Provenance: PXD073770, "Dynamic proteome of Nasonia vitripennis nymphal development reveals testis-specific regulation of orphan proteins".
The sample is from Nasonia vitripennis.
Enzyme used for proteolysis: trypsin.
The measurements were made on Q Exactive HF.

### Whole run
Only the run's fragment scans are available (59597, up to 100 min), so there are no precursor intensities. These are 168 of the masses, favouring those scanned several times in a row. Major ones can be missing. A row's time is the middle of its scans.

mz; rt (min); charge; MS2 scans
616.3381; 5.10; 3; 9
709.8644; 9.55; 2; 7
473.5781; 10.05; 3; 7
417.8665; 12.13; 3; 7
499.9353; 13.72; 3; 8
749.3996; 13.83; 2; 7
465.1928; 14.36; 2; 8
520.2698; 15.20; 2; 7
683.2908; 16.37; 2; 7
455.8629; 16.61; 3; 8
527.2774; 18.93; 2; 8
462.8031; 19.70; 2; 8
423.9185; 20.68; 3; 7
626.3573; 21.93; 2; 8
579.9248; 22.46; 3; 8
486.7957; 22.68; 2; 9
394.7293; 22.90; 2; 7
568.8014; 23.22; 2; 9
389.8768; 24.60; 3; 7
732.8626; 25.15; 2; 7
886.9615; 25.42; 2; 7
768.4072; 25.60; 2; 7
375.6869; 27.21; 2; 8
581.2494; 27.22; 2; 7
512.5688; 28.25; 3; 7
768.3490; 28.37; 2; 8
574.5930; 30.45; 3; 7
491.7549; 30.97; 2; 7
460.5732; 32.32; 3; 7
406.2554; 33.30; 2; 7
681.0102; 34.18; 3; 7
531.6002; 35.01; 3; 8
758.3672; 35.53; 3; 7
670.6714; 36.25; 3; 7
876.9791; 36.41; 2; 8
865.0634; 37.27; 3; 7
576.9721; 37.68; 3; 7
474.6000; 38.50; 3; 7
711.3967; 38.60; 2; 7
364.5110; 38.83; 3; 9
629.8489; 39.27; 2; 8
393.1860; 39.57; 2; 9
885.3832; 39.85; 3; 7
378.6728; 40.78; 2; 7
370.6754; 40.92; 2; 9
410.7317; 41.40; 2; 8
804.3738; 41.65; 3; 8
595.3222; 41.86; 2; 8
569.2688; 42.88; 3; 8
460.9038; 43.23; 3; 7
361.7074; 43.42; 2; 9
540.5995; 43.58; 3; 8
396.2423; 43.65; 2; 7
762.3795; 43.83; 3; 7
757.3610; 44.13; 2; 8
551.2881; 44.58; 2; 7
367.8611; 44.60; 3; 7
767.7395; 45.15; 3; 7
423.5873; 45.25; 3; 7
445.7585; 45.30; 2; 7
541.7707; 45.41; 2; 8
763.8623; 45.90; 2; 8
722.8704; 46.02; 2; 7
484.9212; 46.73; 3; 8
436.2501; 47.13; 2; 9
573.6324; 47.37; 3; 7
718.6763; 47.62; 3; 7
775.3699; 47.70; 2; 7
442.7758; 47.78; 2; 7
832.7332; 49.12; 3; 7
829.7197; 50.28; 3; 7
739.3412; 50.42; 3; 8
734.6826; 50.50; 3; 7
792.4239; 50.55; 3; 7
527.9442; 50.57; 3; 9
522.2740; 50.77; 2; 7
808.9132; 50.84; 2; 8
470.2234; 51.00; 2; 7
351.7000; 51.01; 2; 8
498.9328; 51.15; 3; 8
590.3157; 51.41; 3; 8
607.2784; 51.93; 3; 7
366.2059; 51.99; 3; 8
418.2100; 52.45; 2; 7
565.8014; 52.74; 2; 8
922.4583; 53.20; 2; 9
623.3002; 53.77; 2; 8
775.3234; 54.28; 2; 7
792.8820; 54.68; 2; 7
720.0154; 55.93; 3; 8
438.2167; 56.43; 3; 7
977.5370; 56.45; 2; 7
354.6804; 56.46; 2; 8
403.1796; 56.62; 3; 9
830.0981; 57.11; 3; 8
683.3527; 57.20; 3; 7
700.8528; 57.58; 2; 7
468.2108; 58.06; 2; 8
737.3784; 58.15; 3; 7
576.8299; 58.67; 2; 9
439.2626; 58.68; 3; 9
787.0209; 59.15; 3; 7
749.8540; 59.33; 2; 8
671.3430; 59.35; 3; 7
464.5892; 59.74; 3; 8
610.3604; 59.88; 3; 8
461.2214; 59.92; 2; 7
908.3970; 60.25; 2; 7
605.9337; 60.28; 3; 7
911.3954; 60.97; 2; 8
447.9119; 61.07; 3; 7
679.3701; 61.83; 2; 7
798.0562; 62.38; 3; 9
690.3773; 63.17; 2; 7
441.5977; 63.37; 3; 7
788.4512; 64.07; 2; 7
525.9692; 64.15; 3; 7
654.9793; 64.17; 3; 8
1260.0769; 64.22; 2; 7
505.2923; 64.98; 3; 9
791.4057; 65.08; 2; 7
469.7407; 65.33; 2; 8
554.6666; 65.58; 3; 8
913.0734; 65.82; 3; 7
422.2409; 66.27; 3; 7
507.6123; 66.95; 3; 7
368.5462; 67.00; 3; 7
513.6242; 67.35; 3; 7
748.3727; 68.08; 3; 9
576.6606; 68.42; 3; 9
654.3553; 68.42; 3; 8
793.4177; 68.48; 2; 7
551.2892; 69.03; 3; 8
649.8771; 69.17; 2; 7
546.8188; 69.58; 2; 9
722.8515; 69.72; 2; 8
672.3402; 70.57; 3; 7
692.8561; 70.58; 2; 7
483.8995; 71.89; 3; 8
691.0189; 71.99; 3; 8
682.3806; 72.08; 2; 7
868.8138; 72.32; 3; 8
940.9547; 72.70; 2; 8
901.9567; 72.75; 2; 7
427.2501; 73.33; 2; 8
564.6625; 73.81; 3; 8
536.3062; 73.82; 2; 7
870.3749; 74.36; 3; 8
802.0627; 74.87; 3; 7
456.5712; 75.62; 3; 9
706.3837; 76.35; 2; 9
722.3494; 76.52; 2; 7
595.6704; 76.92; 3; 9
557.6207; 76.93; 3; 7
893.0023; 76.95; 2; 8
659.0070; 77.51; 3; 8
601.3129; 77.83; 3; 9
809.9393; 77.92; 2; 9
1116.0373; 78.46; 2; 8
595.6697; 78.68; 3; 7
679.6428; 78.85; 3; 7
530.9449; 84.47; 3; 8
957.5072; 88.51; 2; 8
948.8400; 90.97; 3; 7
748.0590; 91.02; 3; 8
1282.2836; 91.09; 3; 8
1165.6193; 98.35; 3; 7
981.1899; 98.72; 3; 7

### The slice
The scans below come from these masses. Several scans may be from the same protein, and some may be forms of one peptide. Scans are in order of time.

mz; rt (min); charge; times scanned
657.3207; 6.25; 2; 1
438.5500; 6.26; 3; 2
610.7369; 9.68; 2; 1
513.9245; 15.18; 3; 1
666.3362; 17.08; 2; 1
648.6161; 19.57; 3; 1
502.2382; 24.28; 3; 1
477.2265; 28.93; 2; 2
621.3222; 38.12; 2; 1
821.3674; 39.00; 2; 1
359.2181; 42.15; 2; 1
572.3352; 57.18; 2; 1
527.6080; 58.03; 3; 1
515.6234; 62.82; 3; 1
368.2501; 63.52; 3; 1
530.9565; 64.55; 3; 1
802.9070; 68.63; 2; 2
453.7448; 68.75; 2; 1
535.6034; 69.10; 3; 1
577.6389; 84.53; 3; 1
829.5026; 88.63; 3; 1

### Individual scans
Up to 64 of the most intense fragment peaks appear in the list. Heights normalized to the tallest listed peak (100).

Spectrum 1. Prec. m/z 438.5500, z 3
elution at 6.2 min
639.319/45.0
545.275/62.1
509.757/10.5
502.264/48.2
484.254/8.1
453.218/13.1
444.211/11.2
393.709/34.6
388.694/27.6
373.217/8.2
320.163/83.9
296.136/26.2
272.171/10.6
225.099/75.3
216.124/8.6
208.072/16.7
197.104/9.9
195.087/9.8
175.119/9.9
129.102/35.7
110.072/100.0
Interpreted peaks:
175.119: y1 +R
272.171: y2 +P
373.217: y3 +T
502.264: y4 +E
639.319: y5 +H
320.163: y5++
388.694: y6++ +H
453.218: y7++ +E
509.757: y8++ +I
545.275: y9++ +A
225.099: b2 +SH
296.136: b3 +A
484.254: y4-H2O
444.211: y7-H2O++
197.104: a2
110.072: immonium H
Sequence: SHAIEHHETPR
Confidence in the match: high

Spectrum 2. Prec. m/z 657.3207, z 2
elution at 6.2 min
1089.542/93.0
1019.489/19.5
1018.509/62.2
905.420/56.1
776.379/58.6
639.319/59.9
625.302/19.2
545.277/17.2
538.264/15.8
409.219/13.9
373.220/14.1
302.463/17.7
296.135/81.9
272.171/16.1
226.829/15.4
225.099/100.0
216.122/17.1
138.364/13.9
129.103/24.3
The same neutral mass as scan 1, at another charge and at about the same time. The peaks in common include scan 1's b2, b3, y2, y3, y5 and y9++.
Interpreted peaks:
272.171: y2 +PR
373.220: y3 +T
639.319: y5 +HE
776.379: y6 +H
905.420: y7 +E
1018.509: y8 +I
1089.542: y9 +A
545.277: y9++
225.099: b2 +SH
296.135: b3 +A
409.219: b4 +I
538.264: b5 +E
Sequence: SHAIEHHETPR
Confidence in the match: high

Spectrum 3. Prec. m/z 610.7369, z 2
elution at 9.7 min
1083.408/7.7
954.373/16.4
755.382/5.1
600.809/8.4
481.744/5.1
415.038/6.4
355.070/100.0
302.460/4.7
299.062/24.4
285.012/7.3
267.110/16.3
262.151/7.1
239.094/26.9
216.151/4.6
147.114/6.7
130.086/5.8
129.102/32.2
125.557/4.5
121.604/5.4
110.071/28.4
Interpreted peaks:
954.373: y7
1083.408: y8 +E
267.110: b2 +HE
110.071: immonium H
Sequence: HEETMC(cam)EER
Confidence in the match: medium

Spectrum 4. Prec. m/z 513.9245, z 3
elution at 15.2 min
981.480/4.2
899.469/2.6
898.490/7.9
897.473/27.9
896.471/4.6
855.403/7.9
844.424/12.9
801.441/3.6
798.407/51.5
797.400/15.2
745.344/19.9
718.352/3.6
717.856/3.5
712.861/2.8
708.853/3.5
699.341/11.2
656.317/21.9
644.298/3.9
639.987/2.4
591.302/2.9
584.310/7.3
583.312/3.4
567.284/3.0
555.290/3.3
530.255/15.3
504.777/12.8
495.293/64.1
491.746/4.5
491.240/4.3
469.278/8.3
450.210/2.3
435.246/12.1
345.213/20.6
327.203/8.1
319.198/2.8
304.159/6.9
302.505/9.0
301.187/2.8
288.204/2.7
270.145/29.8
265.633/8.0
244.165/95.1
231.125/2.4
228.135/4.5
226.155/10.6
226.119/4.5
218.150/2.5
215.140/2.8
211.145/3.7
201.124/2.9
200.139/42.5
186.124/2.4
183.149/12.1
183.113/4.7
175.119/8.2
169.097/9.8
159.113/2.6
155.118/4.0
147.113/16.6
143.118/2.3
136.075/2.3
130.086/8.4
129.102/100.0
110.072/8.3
Interpreted peaks:
175.119: y1 +R
304.159: y2 +E
530.255: y4 +PE
265.633: y4++
644.298: y5 +N
745.344: y6 +T
844.424: y7 +V
981.480: y8 +H
491.240: y8++
555.290: y9++ +K
656.317: y11++ +SD
712.861: y12++ +L
228.135: b2 +NL
200.139: a2
110.072: immonium H
491.746: y8++ iso1
Sequence: NLSDKHVTNPEER via the M+1 peak
Confidence in the match: high

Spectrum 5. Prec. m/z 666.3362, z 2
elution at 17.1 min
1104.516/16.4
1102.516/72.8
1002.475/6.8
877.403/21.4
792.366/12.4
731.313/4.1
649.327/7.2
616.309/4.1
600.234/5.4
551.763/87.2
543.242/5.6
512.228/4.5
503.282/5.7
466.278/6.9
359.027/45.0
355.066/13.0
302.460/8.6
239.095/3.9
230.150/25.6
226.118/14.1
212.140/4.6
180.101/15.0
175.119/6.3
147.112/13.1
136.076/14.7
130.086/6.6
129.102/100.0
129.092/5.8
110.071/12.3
Interpreted peaks:
147.112: y1 +K
503.282: y4 +ENL
877.403: y7 +C(cam)VD
1102.516: y9 +PQ
551.763: y9++
230.150: b2 +TK
129.102: y1-H2O
130.086: y1-NH3
212.140: b2-H2O
226.118: PQ internal
Sequence: TKPQC(cam)VDENLK
Confidence in the match: fairly high

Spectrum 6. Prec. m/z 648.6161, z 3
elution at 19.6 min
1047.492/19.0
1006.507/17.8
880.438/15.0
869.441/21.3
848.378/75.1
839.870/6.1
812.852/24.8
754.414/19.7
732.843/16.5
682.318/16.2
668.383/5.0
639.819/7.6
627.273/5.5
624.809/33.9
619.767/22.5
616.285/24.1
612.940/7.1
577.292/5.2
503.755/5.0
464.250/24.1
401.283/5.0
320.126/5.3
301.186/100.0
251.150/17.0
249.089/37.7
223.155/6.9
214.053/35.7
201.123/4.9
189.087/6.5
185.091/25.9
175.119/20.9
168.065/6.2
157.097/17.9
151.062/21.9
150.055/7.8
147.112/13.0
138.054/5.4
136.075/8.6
Interpreted peaks:
175.119: y1 +R
401.283: y3 +LL
754.414: y6 +SHE
869.441: y7 +D
1006.507: y8 +H
503.755: y8++
624.809: y11++ +GGQ
682.318: y12++ +D
732.843: y13++ +T
812.852: y14++ +C(cam)
848.378: y15++ +A
249.089: b2 +TM(ox)
320.126: b3 +A
616.285: y11-NH3++
839.870: y15-NH3++
185.091: b2-CH4SO
Sequence: TM(ox)AC(cam)TDGGQHDSHELLR
Confidence in the match: high

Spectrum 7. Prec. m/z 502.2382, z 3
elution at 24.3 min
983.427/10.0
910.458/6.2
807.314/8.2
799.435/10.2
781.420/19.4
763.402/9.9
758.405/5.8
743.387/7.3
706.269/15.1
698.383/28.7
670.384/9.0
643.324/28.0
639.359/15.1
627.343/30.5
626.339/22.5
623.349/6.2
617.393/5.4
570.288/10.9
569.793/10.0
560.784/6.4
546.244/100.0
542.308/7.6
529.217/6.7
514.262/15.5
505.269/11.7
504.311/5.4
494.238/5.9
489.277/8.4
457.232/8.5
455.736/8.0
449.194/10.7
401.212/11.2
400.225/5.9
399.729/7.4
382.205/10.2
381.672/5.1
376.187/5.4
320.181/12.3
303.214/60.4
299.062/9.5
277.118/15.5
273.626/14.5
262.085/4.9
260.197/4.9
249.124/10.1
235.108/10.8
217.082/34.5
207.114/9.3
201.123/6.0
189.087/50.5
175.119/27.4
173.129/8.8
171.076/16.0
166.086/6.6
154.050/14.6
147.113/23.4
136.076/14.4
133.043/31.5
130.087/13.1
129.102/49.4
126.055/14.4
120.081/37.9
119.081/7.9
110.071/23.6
Interpreted peaks:
175.119: y1 +R
449.194: y3 +NC(cam)
546.244: y4 +P
273.626: y4++
706.269: y5 +C(cam)
807.314: y6 +T
514.262: b4
627.343: b5 +L
698.383: b6 +A
799.435: b7 +T
400.225: b7++
529.217: y4-NH3
249.124: b4-NH3++
781.420: b7-H2O
670.384: a6
133.043: immonium C(cam)
Sequence: LRDELATC(cam)PNC(cam)R
Confidence in the match: high

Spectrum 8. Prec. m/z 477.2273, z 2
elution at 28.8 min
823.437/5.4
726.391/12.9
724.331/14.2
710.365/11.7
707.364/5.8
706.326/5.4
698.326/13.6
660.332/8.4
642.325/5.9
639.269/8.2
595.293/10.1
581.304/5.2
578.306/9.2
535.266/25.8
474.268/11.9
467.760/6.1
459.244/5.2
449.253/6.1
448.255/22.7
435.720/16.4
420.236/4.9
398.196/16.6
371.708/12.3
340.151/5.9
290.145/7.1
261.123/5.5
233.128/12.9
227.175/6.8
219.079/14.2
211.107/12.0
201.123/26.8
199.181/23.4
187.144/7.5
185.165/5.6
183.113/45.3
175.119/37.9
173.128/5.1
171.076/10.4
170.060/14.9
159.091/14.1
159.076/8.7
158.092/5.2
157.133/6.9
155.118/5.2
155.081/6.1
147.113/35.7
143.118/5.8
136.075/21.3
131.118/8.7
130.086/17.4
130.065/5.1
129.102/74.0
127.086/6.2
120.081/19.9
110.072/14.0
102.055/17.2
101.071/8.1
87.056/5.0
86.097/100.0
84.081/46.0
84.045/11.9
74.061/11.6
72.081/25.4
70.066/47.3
Interpreted peaks:
147.113: y1 +K
448.255: y4 +GPF
595.293: y5 +M(ox)
724.331: y6 +E
129.102: y1-H2O
130.086: y1-NH3
660.332: y6-CH4SO
706.326: y6-H2O
211.107: b2-H2O
340.151: b3-H2O
102.055: a1
201.123: a2
70.066: immonium P
72.081: immonium V
84.045: immonium E-H2O
84.081: immonium K-NH3
120.081: immonium F
Sequence: EVEM(ox)GPFK via the M+1 peak
Confidence in the match: fairly high
Alternatives: TGPYSIC(cam)R [very low]
The fragments do not clearly separate these candidates.

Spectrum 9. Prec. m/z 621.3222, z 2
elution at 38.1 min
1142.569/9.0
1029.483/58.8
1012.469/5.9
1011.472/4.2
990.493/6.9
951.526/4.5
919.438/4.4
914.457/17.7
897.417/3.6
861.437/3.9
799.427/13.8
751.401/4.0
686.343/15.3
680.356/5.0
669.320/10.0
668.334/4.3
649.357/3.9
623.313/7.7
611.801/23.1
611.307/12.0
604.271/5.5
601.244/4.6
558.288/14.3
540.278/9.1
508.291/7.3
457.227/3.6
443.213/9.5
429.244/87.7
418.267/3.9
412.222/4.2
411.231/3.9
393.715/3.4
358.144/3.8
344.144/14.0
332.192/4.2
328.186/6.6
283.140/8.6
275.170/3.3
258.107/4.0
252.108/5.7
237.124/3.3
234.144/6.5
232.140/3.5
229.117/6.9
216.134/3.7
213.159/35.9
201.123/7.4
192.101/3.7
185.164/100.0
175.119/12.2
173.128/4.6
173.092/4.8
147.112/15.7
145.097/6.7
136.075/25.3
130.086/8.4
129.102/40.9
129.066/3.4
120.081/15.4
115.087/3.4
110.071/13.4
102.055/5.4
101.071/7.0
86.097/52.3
Interpreted peaks:
147.112: y1 +K
275.170: y2 +Q
332.192: y3 +G
429.244: y4 +P
558.288: y5 +E
686.343: y6 +Q
799.427: y7 +L
914.457: y8 +D
1029.483: y9 +D
1142.569: y10 +L
213.159: b2 +VL
328.186: b3 +D
443.213: b4 +D
129.102: y1-H2O
130.086: y1-NH3
411.231: y4-H2O
412.222: y4-NH3
540.278: y5-H2O
668.334: y6-H2O
669.320: y6-NH3
1011.472: y9-H2O
185.164: a2
201.123: LD-CO internal
229.117: LD internal
258.107: QE internal
283.140: PGQ internal
344.144: LDD internal
457.227: LDDL internal
86.097: immonium L/I
101.071: immonium Q
102.055: immonium E
Sequence: VLDDLQEPGQK
Confidence in the match: high

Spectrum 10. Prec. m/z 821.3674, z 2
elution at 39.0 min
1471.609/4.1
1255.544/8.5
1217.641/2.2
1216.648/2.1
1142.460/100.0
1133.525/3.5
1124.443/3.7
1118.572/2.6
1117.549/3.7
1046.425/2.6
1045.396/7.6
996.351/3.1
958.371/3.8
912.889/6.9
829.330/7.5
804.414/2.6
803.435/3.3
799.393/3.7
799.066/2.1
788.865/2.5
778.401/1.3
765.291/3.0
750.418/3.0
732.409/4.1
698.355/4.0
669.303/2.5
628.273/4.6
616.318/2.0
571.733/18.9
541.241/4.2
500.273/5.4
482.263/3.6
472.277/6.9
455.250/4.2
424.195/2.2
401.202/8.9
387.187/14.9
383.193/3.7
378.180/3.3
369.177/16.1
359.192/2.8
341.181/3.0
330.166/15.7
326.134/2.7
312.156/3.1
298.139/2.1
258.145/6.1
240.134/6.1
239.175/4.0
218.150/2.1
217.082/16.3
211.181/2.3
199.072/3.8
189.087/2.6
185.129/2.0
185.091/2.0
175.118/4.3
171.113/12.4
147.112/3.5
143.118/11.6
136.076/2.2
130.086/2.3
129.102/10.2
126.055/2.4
Interpreted peaks:
147.112: y1 +K
218.150: y2 +A
378.180: y3 +C(cam)
541.241: y4 +Y
669.303: y5 +Q
829.330: y6 +C(cam)
958.371: y7 +E
1045.396: y8 +S
1142.460: y9 +P
571.733: y9++
1255.544: y10 +L
628.273: y10++
1471.609: y12 +SE
171.113: b2 +AV
258.145: b3 +S
387.187: b4 +E
500.273: b5 +L
129.102: y1-H2O
130.086: y1-NH3
1124.443: y9-H2O
240.134: b3-H2O
369.177: b4-H2O
482.263: b5-H2O
143.118: a2
359.192: a4
472.277: a5
185.091: PS internal
189.087: SE-CO internal
199.072: SE-H2O internal
217.082: SE internal
312.156: SEL-H2O internal
330.166: SEL internal
765.291: PSEC(cam)QY internal
136.076: immonium Y
Sequence: AVSELPSEC(cam)QYC(cam)AK
Confidence in the match: high

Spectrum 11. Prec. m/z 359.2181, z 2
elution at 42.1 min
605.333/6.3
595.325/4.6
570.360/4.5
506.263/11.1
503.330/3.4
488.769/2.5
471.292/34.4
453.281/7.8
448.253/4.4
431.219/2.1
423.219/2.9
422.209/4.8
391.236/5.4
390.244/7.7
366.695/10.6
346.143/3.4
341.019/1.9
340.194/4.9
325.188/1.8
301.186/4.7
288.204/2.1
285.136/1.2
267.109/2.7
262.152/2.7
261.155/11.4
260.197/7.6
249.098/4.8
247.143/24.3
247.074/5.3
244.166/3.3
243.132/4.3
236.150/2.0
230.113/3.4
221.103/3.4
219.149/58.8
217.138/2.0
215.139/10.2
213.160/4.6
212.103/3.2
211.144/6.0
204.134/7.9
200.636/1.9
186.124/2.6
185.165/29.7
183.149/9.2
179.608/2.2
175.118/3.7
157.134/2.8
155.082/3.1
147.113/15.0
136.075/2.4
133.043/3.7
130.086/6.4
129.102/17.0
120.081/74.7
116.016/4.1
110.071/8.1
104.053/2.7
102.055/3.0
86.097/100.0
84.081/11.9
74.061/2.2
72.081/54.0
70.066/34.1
Interpreted peaks:
147.113: y1 +K
204.134: y2 +G
261.155: y3 +G
179.608: y4++ +P
471.292: y5 +L
236.150: y5++
570.360: y6 +V
247.143: b2 +FV
129.102: y1-H2O
130.086: y1-NH3
186.124: y2-H2O
219.149: a2
155.082: PG internal
183.149: LP-CO internal
185.165: VL-CO internal
211.144: LP internal
212.103: PGG internal
213.160: VL internal
325.188: LPGG internal
70.066: immonium P
72.081: immonium V
84.081: immonium K-NH3
86.097: immonium L/I
120.081: immonium F
Sequence: FVLPGGK
Confidence in the match: high

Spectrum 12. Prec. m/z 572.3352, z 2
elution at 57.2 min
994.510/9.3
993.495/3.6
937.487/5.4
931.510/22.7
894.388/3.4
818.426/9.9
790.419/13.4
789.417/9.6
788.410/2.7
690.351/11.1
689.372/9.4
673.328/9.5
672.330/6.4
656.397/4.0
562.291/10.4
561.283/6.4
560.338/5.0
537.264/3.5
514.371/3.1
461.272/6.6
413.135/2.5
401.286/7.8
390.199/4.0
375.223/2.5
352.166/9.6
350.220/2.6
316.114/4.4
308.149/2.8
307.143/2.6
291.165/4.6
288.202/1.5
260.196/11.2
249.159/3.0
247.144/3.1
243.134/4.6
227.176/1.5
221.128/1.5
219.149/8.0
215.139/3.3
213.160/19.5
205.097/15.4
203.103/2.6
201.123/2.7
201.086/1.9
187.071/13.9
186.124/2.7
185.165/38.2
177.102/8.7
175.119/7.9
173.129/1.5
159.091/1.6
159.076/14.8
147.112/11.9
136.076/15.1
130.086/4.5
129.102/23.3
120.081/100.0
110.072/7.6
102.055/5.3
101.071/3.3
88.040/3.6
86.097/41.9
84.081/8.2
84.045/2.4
Interpreted peaks:
147.112: y1 +K
291.165: y3 +SG
461.272: y5 +GL
560.338: y6 +V
818.426: y8 +EE
931.510: y9 +L
213.160: b2 +VI
129.102: y1-H2O
130.086: y1-NH3
186.124: y2-H2O
185.165: a2
84.045: immonium E-H2O
84.081: immonium K-NH3
86.097: immonium L/I
102.055: immonium E
Sequence: VILEEVGLSGK
Confidence in the match: high

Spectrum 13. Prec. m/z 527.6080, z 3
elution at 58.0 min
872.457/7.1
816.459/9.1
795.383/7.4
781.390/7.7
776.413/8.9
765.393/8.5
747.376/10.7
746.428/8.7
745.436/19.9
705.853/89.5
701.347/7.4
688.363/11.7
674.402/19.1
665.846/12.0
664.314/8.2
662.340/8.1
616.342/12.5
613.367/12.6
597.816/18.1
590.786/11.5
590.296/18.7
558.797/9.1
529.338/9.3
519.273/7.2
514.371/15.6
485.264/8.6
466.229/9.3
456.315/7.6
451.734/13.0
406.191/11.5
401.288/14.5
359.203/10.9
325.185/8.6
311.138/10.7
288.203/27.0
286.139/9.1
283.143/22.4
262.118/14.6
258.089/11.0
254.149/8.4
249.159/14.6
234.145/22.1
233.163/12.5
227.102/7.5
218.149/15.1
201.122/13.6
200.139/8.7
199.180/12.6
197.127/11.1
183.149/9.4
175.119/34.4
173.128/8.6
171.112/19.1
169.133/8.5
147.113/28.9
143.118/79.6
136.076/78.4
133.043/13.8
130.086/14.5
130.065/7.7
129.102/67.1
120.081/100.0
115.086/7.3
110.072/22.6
Interpreted peaks:
175.119: y1 +R
288.203: y2 +L
613.367: y5 +PVE
597.816: y9++
662.340: y10++ +E
705.853: y11++ +S
171.112: b2 +GI
143.118: a2
169.133: PV-CO internal
173.128: IS-CO internal
197.127: PV internal
201.122: IS internal
120.081: immonium F
136.076: immonium Y
Sequence: GISEFRDYPVELR
Confidence in the match: high
Apparently also in the isolation window: SSLKSPYAAC(cam)LLIR, 3+, precursor 526.96. Ions: y3 401.288, y4 514.371, y5 674.402, y6 745.436

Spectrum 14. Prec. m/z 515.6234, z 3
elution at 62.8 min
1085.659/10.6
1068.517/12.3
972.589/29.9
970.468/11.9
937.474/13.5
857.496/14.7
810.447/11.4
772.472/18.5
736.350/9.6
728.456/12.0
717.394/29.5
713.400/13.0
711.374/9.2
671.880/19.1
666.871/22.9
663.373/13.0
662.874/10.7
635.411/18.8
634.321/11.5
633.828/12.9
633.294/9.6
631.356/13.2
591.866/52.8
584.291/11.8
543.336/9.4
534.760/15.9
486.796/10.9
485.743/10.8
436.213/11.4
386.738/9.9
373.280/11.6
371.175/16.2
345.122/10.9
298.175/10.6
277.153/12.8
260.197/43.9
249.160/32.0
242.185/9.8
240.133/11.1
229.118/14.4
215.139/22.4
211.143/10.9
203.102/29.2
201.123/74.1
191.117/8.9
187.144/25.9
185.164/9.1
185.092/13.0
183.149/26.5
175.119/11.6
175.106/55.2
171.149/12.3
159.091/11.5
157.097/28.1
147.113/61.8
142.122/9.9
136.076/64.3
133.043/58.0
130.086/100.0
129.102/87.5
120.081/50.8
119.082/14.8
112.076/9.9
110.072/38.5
Interpreted peaks:
147.113: y1 +K
260.197: y2 +L
373.280: y3 +I
187.144: y3++
635.411: y5 +YV
772.472: y6 +H
386.738: y6++
972.589: y8 +SL
486.796: y8++
543.336: y9++ +L
591.866: y10++ +P
671.880: y11++ +C(cam)
203.102: b2 +TT
129.102: y1-H2O
130.086: y1-NH3
242.185: y2-H2O
662.874: y11-H2O++
663.373: y11-NH3++
713.400: y12-H2O++
185.092: b2-H2O
345.122: b3-H2O
175.106: a2
183.149: PL-CO internal
201.123: LS internal
211.143: PL internal
298.175: PLS internal
371.175: C(cam)PL internal
110.072: immonium H
133.043: immonium C(cam)
136.076: immonium Y
Sequence: TTC(cam)PLSLHYVILK
Confidence in the match: high

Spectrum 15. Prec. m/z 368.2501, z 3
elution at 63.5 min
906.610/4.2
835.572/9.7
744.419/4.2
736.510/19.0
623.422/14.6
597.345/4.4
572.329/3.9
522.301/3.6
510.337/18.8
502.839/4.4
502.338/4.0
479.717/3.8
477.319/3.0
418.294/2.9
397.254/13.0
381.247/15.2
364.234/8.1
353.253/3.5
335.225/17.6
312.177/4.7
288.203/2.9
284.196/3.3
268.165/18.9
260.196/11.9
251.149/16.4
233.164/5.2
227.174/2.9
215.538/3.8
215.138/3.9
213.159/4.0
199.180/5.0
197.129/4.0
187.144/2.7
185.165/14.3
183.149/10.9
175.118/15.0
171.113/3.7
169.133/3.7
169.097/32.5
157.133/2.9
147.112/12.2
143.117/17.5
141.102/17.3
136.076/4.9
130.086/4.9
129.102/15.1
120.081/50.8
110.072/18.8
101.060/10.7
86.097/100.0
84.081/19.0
Interpreted peaks:
147.112: y1 +K
260.196: y2 +L
397.254: y3 +H
510.337: y4 +L
623.422: y5 +I
736.510: y6 +L
835.572: y7 +V
418.294: y7++
906.610: y8 +A
502.338: y9++ +P
335.225: y9+++
197.129: b2 +VP
268.165: b3 +A
129.102: y1-H2O
130.086: y1-NH3
169.133: a2
141.102: PA-CO internal
143.117: AV-CO internal
169.097: PA internal
171.113: AV internal
185.165: VL-CO internal
199.180: LI-CO internal
213.159: VL internal
227.174: LI internal
251.149: LH internal
284.196: AVL internal
364.234: ILH internal
381.247: PAVL internal
477.319: LILH internal
84.081: immonium K-NH3
86.097: immonium L/I
110.072: immonium H
502.839: y9++ iso1
Sequence: VPAVLILHLK
Confidence in the match: high

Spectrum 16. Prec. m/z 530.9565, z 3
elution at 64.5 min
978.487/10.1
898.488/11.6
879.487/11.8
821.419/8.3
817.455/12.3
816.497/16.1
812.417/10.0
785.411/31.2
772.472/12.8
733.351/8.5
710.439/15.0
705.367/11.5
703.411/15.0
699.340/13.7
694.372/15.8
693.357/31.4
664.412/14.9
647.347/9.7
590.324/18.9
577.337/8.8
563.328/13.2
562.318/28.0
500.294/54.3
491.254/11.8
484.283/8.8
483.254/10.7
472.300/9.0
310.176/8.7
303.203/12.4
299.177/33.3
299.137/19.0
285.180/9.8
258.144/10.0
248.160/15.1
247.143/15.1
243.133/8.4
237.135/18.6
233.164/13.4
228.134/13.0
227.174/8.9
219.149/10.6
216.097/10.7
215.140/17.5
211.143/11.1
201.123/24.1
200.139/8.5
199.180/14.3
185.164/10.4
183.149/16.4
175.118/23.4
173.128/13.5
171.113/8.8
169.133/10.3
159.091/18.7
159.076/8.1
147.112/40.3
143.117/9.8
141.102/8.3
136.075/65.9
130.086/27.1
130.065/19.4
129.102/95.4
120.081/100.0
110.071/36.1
Interpreted peaks:
147.112: y1 +K
248.160: y2 +T
562.318: y5 +SNI
693.357: y6 +M
978.487: y9 +GDL
785.411: b8
898.488: b9 +L
129.102: y1-H2O
130.086: y1-NH3
483.254: b5-NH3
Sequence: KLSNGIGDLMSNITK
Confidence in the match: fairly high

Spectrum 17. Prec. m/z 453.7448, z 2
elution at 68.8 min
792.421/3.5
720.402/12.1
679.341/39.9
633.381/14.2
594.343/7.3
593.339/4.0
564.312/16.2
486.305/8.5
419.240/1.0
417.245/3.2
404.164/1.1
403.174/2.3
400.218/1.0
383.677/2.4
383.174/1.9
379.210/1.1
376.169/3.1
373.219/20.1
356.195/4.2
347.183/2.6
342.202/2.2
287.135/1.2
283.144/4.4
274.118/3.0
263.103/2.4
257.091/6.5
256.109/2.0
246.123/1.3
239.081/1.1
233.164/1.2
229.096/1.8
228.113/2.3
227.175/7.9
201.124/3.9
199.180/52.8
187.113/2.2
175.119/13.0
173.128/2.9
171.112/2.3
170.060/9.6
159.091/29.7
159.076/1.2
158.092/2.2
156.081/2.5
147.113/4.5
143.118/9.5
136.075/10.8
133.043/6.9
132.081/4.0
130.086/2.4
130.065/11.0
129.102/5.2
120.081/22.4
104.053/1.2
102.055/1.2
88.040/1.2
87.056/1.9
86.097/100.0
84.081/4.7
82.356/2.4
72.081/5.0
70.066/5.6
Interpreted peaks:
175.119: y1 +R
373.219: y3 +PT
486.305: y4 +L
720.402: y6 +SF
274.118: b2 +WS
158.092: y1-NH3
356.195: y3-NH3
256.109: b2-H2O
403.174: b3-H2O
246.123: a2
70.066: immonium P
86.097: immonium L/I
120.081: immonium F
159.091: immonium W
Sequence: WSFLPTR
Confidence in the match: high
Apparently also in the isolation window: LIDFLER, 2+, precursor 453.26. Ions: b2 227.175, b3 342.202, y3 417.245, y4 564.312, y5 679.341, y6 792.421

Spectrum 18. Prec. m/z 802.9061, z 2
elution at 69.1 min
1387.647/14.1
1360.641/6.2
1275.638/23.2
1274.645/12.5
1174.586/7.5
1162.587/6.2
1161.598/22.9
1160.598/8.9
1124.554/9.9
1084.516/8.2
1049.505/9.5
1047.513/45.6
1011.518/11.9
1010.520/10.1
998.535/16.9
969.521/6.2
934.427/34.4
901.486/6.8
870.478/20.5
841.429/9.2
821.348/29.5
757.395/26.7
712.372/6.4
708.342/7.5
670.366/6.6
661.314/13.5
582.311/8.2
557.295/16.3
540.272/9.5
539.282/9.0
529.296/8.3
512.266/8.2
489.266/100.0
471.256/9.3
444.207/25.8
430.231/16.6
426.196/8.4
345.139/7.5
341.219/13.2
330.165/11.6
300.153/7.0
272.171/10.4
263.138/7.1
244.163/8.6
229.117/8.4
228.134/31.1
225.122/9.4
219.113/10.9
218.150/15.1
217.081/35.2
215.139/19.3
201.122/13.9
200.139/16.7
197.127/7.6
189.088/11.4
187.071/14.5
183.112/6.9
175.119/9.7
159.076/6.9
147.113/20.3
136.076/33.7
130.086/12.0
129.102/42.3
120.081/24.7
Interpreted peaks:
147.113: y1 +K
489.266: y5
661.314: y7 +GD
821.348: y8 +C(cam)
934.427: y9 +L
1047.513: y10 +L
1160.598: y11 +I
1274.645: y12 +N
217.081: b2 +SE
330.165: b3 +I
444.207: b4 +N
557.295: b5 +I
129.102: y1-H2O
130.086: y1-NH3
471.256: y5-H2O
426.196: b4-H2O
539.282: b5-H2O
189.088: a2
529.296: a5
159.076: GT internal
200.139: IN-CO internal
228.134: IN internal
341.219: INI internal
1161.598: y11 iso1
1275.638: y12 iso1
Sequence: SEINILLC(cam)GDPGTSK via the M+1 peak
Confidence in the match: fairly high

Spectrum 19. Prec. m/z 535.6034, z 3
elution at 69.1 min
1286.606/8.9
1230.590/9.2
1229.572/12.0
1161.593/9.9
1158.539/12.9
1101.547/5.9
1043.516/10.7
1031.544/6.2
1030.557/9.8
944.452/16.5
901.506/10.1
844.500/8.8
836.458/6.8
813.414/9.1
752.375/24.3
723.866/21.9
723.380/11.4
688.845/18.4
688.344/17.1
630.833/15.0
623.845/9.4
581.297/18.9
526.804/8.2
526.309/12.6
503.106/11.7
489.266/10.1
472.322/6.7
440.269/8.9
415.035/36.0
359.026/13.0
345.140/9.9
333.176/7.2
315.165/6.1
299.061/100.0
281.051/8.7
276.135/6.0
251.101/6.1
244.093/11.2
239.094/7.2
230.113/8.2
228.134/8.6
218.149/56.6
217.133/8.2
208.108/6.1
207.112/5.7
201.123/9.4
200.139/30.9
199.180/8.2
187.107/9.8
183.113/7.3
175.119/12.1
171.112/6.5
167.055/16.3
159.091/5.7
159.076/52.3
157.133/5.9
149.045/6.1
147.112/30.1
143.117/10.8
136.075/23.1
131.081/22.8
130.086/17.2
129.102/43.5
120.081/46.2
Interpreted peaks:
147.112: y1 +K
218.149: y2 +A
333.176: y3 +D
901.506: y8
1030.557: y9 +E
1161.593: y10 +M
581.297: y10++
630.833: y11++ +V
688.344: y12++ +D
723.866: y13++ +A
752.375: y14++ +G
159.076: b2 +TG
230.113: b3 +A
345.140: b4 +D
129.102: y1-H2O
130.086: y1-NH3
200.139: y2-H2O
201.123: y2-NH3
315.165: y3-H2O
131.081: a2
244.093: GAD internal
688.845: y12++ iso1
Sequence: TGADVMEALRDIDAK
Confidence in the match: high

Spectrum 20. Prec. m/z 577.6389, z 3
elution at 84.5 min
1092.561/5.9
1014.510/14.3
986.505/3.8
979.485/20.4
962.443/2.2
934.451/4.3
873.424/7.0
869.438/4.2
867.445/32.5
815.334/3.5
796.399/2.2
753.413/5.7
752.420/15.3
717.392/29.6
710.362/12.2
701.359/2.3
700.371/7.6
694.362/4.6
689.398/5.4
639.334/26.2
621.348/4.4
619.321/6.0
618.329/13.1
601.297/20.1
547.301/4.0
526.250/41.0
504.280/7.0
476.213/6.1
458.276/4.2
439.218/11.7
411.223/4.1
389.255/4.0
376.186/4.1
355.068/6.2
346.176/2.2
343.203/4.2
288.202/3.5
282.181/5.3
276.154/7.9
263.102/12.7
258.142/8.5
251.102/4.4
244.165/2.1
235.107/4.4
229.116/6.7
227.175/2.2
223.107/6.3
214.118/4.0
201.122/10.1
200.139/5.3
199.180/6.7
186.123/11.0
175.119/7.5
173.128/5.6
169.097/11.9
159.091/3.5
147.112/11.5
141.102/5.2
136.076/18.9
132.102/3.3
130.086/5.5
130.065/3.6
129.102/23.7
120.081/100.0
Interpreted peaks:
147.112: y1 +K
276.154: y2 +E
439.218: y3 +Y
526.250: y4 +S
639.334: y5 +L
752.420: y6 +L
867.445: y7 +D
1014.510: y8 +F
389.255: b3 +KLF
504.280: b4 +D
618.329: b5 +N
717.392: b6 +V
979.485: b8 +FD
1092.561: b9 +L
129.102: y1-H2O
130.086: y1-NH3
258.142: y2-H2O
186.123: b3-H2O++
601.297: b5-NH3
700.371: b6-NH3
689.398: a6
173.128: LS-CO internal
199.180: LL-CO internal
201.122: LS internal
214.118: NV internal
223.107: SY-CO internal
227.175: LL internal
229.116: DL internal
235.107: FD-CO internal
251.102: SY internal
263.102: FD internal
376.186: LFD internal
476.213: FDNV internal
120.081: immonium F
136.076: immonium Y
Sequence: KLFDNVFDLLSYEK
Confidence in the match: high

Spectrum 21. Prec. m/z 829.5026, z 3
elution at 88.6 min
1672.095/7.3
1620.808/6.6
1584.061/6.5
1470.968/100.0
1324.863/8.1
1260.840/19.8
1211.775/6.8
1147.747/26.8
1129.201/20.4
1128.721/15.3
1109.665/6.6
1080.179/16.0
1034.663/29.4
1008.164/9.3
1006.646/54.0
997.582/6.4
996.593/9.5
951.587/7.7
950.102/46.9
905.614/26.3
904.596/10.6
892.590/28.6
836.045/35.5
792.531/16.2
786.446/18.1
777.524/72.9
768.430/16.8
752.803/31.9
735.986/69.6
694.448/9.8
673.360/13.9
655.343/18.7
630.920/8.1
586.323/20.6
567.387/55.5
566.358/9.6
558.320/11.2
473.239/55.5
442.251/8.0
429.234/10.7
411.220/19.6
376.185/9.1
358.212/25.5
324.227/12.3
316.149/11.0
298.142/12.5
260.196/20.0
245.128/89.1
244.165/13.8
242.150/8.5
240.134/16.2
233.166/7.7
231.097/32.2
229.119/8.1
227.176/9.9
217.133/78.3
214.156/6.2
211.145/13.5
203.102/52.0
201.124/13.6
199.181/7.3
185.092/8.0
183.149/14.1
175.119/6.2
Interpreted peaks:
260.196: y2 +LK
567.387: y5 +PPI
777.524: y7 +PL
905.614: y8 +K
1034.663: y9 +E
1147.747: y10 +I
1260.840: y11 +L
630.920: y11++
1470.968: y13 +PI
735.986: y13++
1584.061: y14 +L
792.531: y14++
836.045: y15++ +S
892.590: y16++ +L
950.102: y17++ +D
1006.646: y18++ +L
1080.179: y19++ +F
752.803: y20+++ +P
231.097: b2 +TE
203.102: a2
183.149: LP-CO internal
199.181: IL-CO internal
201.124: LS internal
211.145: LP internal
217.133: PF-CO internal
227.176: IL internal
229.119: LD internal
245.128: PF internal
298.142: DLS-H2O internal
316.149: DLS internal
324.227: LPI internal
358.212: PFL internal
376.185: FLD internal
429.234: LDLS internal
473.239: PFLD internal
566.358: PILIE internal
586.323: PFLDL internal
673.360: PFLDLS internal
694.448: PILIEK internal
Sequence: TEPFLDLSLPILIEKPLPPILK
Confidence in the match: high

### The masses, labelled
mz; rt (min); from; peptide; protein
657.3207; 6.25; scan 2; SHAIEHHETPR; Ubiquitin carboxyl-terminal hydrolase (A0A7M7LMN9)
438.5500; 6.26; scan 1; SHAIEHHETPR; Ubiquitin carboxyl-terminal hydrolase (A0A7M7LMN9)
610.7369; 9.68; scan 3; HEETMC(cam)EER (uncertain); RING-type domain-containing protein (A0A7M7GBP8), if the peptide is right
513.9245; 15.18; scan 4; NLSDKHVTNPEER via the M+1 peak; Transcription elongation factor SPT6 (A0A7M7GBE3)
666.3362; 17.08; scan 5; TKPQC(cam)VDENLK; Ubiquitin carboxyl-terminal hydrolase (A0A7M7LMN9)
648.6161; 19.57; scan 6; TM(ox)AC(cam)TDGGQHDSHELLR; Ubiquitin carboxyl-terminal hydrolase (A0A7M7LMN9)
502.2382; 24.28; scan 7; LRDELATC(cam)PNC(cam)R; RING-type domain-containing protein (A0A7M7GBP8)
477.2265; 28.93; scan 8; EVEM(ox)GPFK via the M+1 peak; -
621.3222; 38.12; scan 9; VLDDLQEPGQK; Ubiquitin carboxyl-terminal hydrolase (A0A7M7LMN9)
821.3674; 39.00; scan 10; AVSELPSEC(cam)QYC(cam)AK; RING-type domain-containing protein (A0A7M7GBP8)
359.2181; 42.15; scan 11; FVLPGGK; Ubiquitin carboxyl-terminal hydrolase (A0A7M7LMN9)
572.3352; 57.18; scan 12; VILEEVGLSGK; Ubiquitin carboxyl-terminal hydrolase (A0A7M7LMN9)
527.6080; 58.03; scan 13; GISEFRDYPVELR; Transcription elongation factor SPT6 (A0A7M7GBE3)
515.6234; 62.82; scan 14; TTC(cam)PLSLHYVILK; RING-type domain-containing protein (A0A7M7GBP8)
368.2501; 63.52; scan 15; VPAVLILHLK; Ubiquitin carboxyl-terminal hydrolase (A0A7M7LMN9)
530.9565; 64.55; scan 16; KLSNGIGDLMSNITK; Ubiquitin carboxyl-terminal hydrolase (A0A7M7LMN9)
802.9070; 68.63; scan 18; SEINILLC(cam)GDPGTSK via the M+1 peak; DNA replication licensing factor MCM4 (A0A7M7G9M3)
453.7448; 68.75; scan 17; WSFLPTR; Ubiquitin carboxyl-terminal hydrolase (A0A7M7LMN9)
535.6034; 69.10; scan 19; TGADVMEALRDIDAK; RING-type domain-containing protein (A0A7M7GBP8)
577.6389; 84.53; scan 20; KLFDNVFDLLSYEK; RING-type domain-containing protein (A0A7M7GBP8)
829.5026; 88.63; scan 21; TEPFLDLSLPILIEKPLPPILK; Ubiquitin carboxyl-terminal hydrolase (A0A7M7LMN9)

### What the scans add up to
- Scans 1, 2, 5, 6, 9, 11, 12, 15, 16, 17 and 21: 10 peptides of Ubiquitin carboxyl-terminal hydrolase (100123526, A0A7M7LMN9). These scans cover residues 99-109, 219-236, 292-308, 325-346, 387-408, 677-691, 765-774 and 845-851 of its 917 residues.
- Scans 4 and 13: 2 peptides of Transcription elongation factor SPT6 (A0A7M7GBE3). These scans cover residues 897-909 and 1242-1254 of its 1669 residues.
- Scans 7, 10, 14, 19 and 20: 5 peptides of RING-type domain-containing protein (100123136, A0A7M7GBP8). These scans cover residues 127-138, 155-168, 219-233, 239-252 and 317-329 of its 386 residues. Scan 3 may belong here too.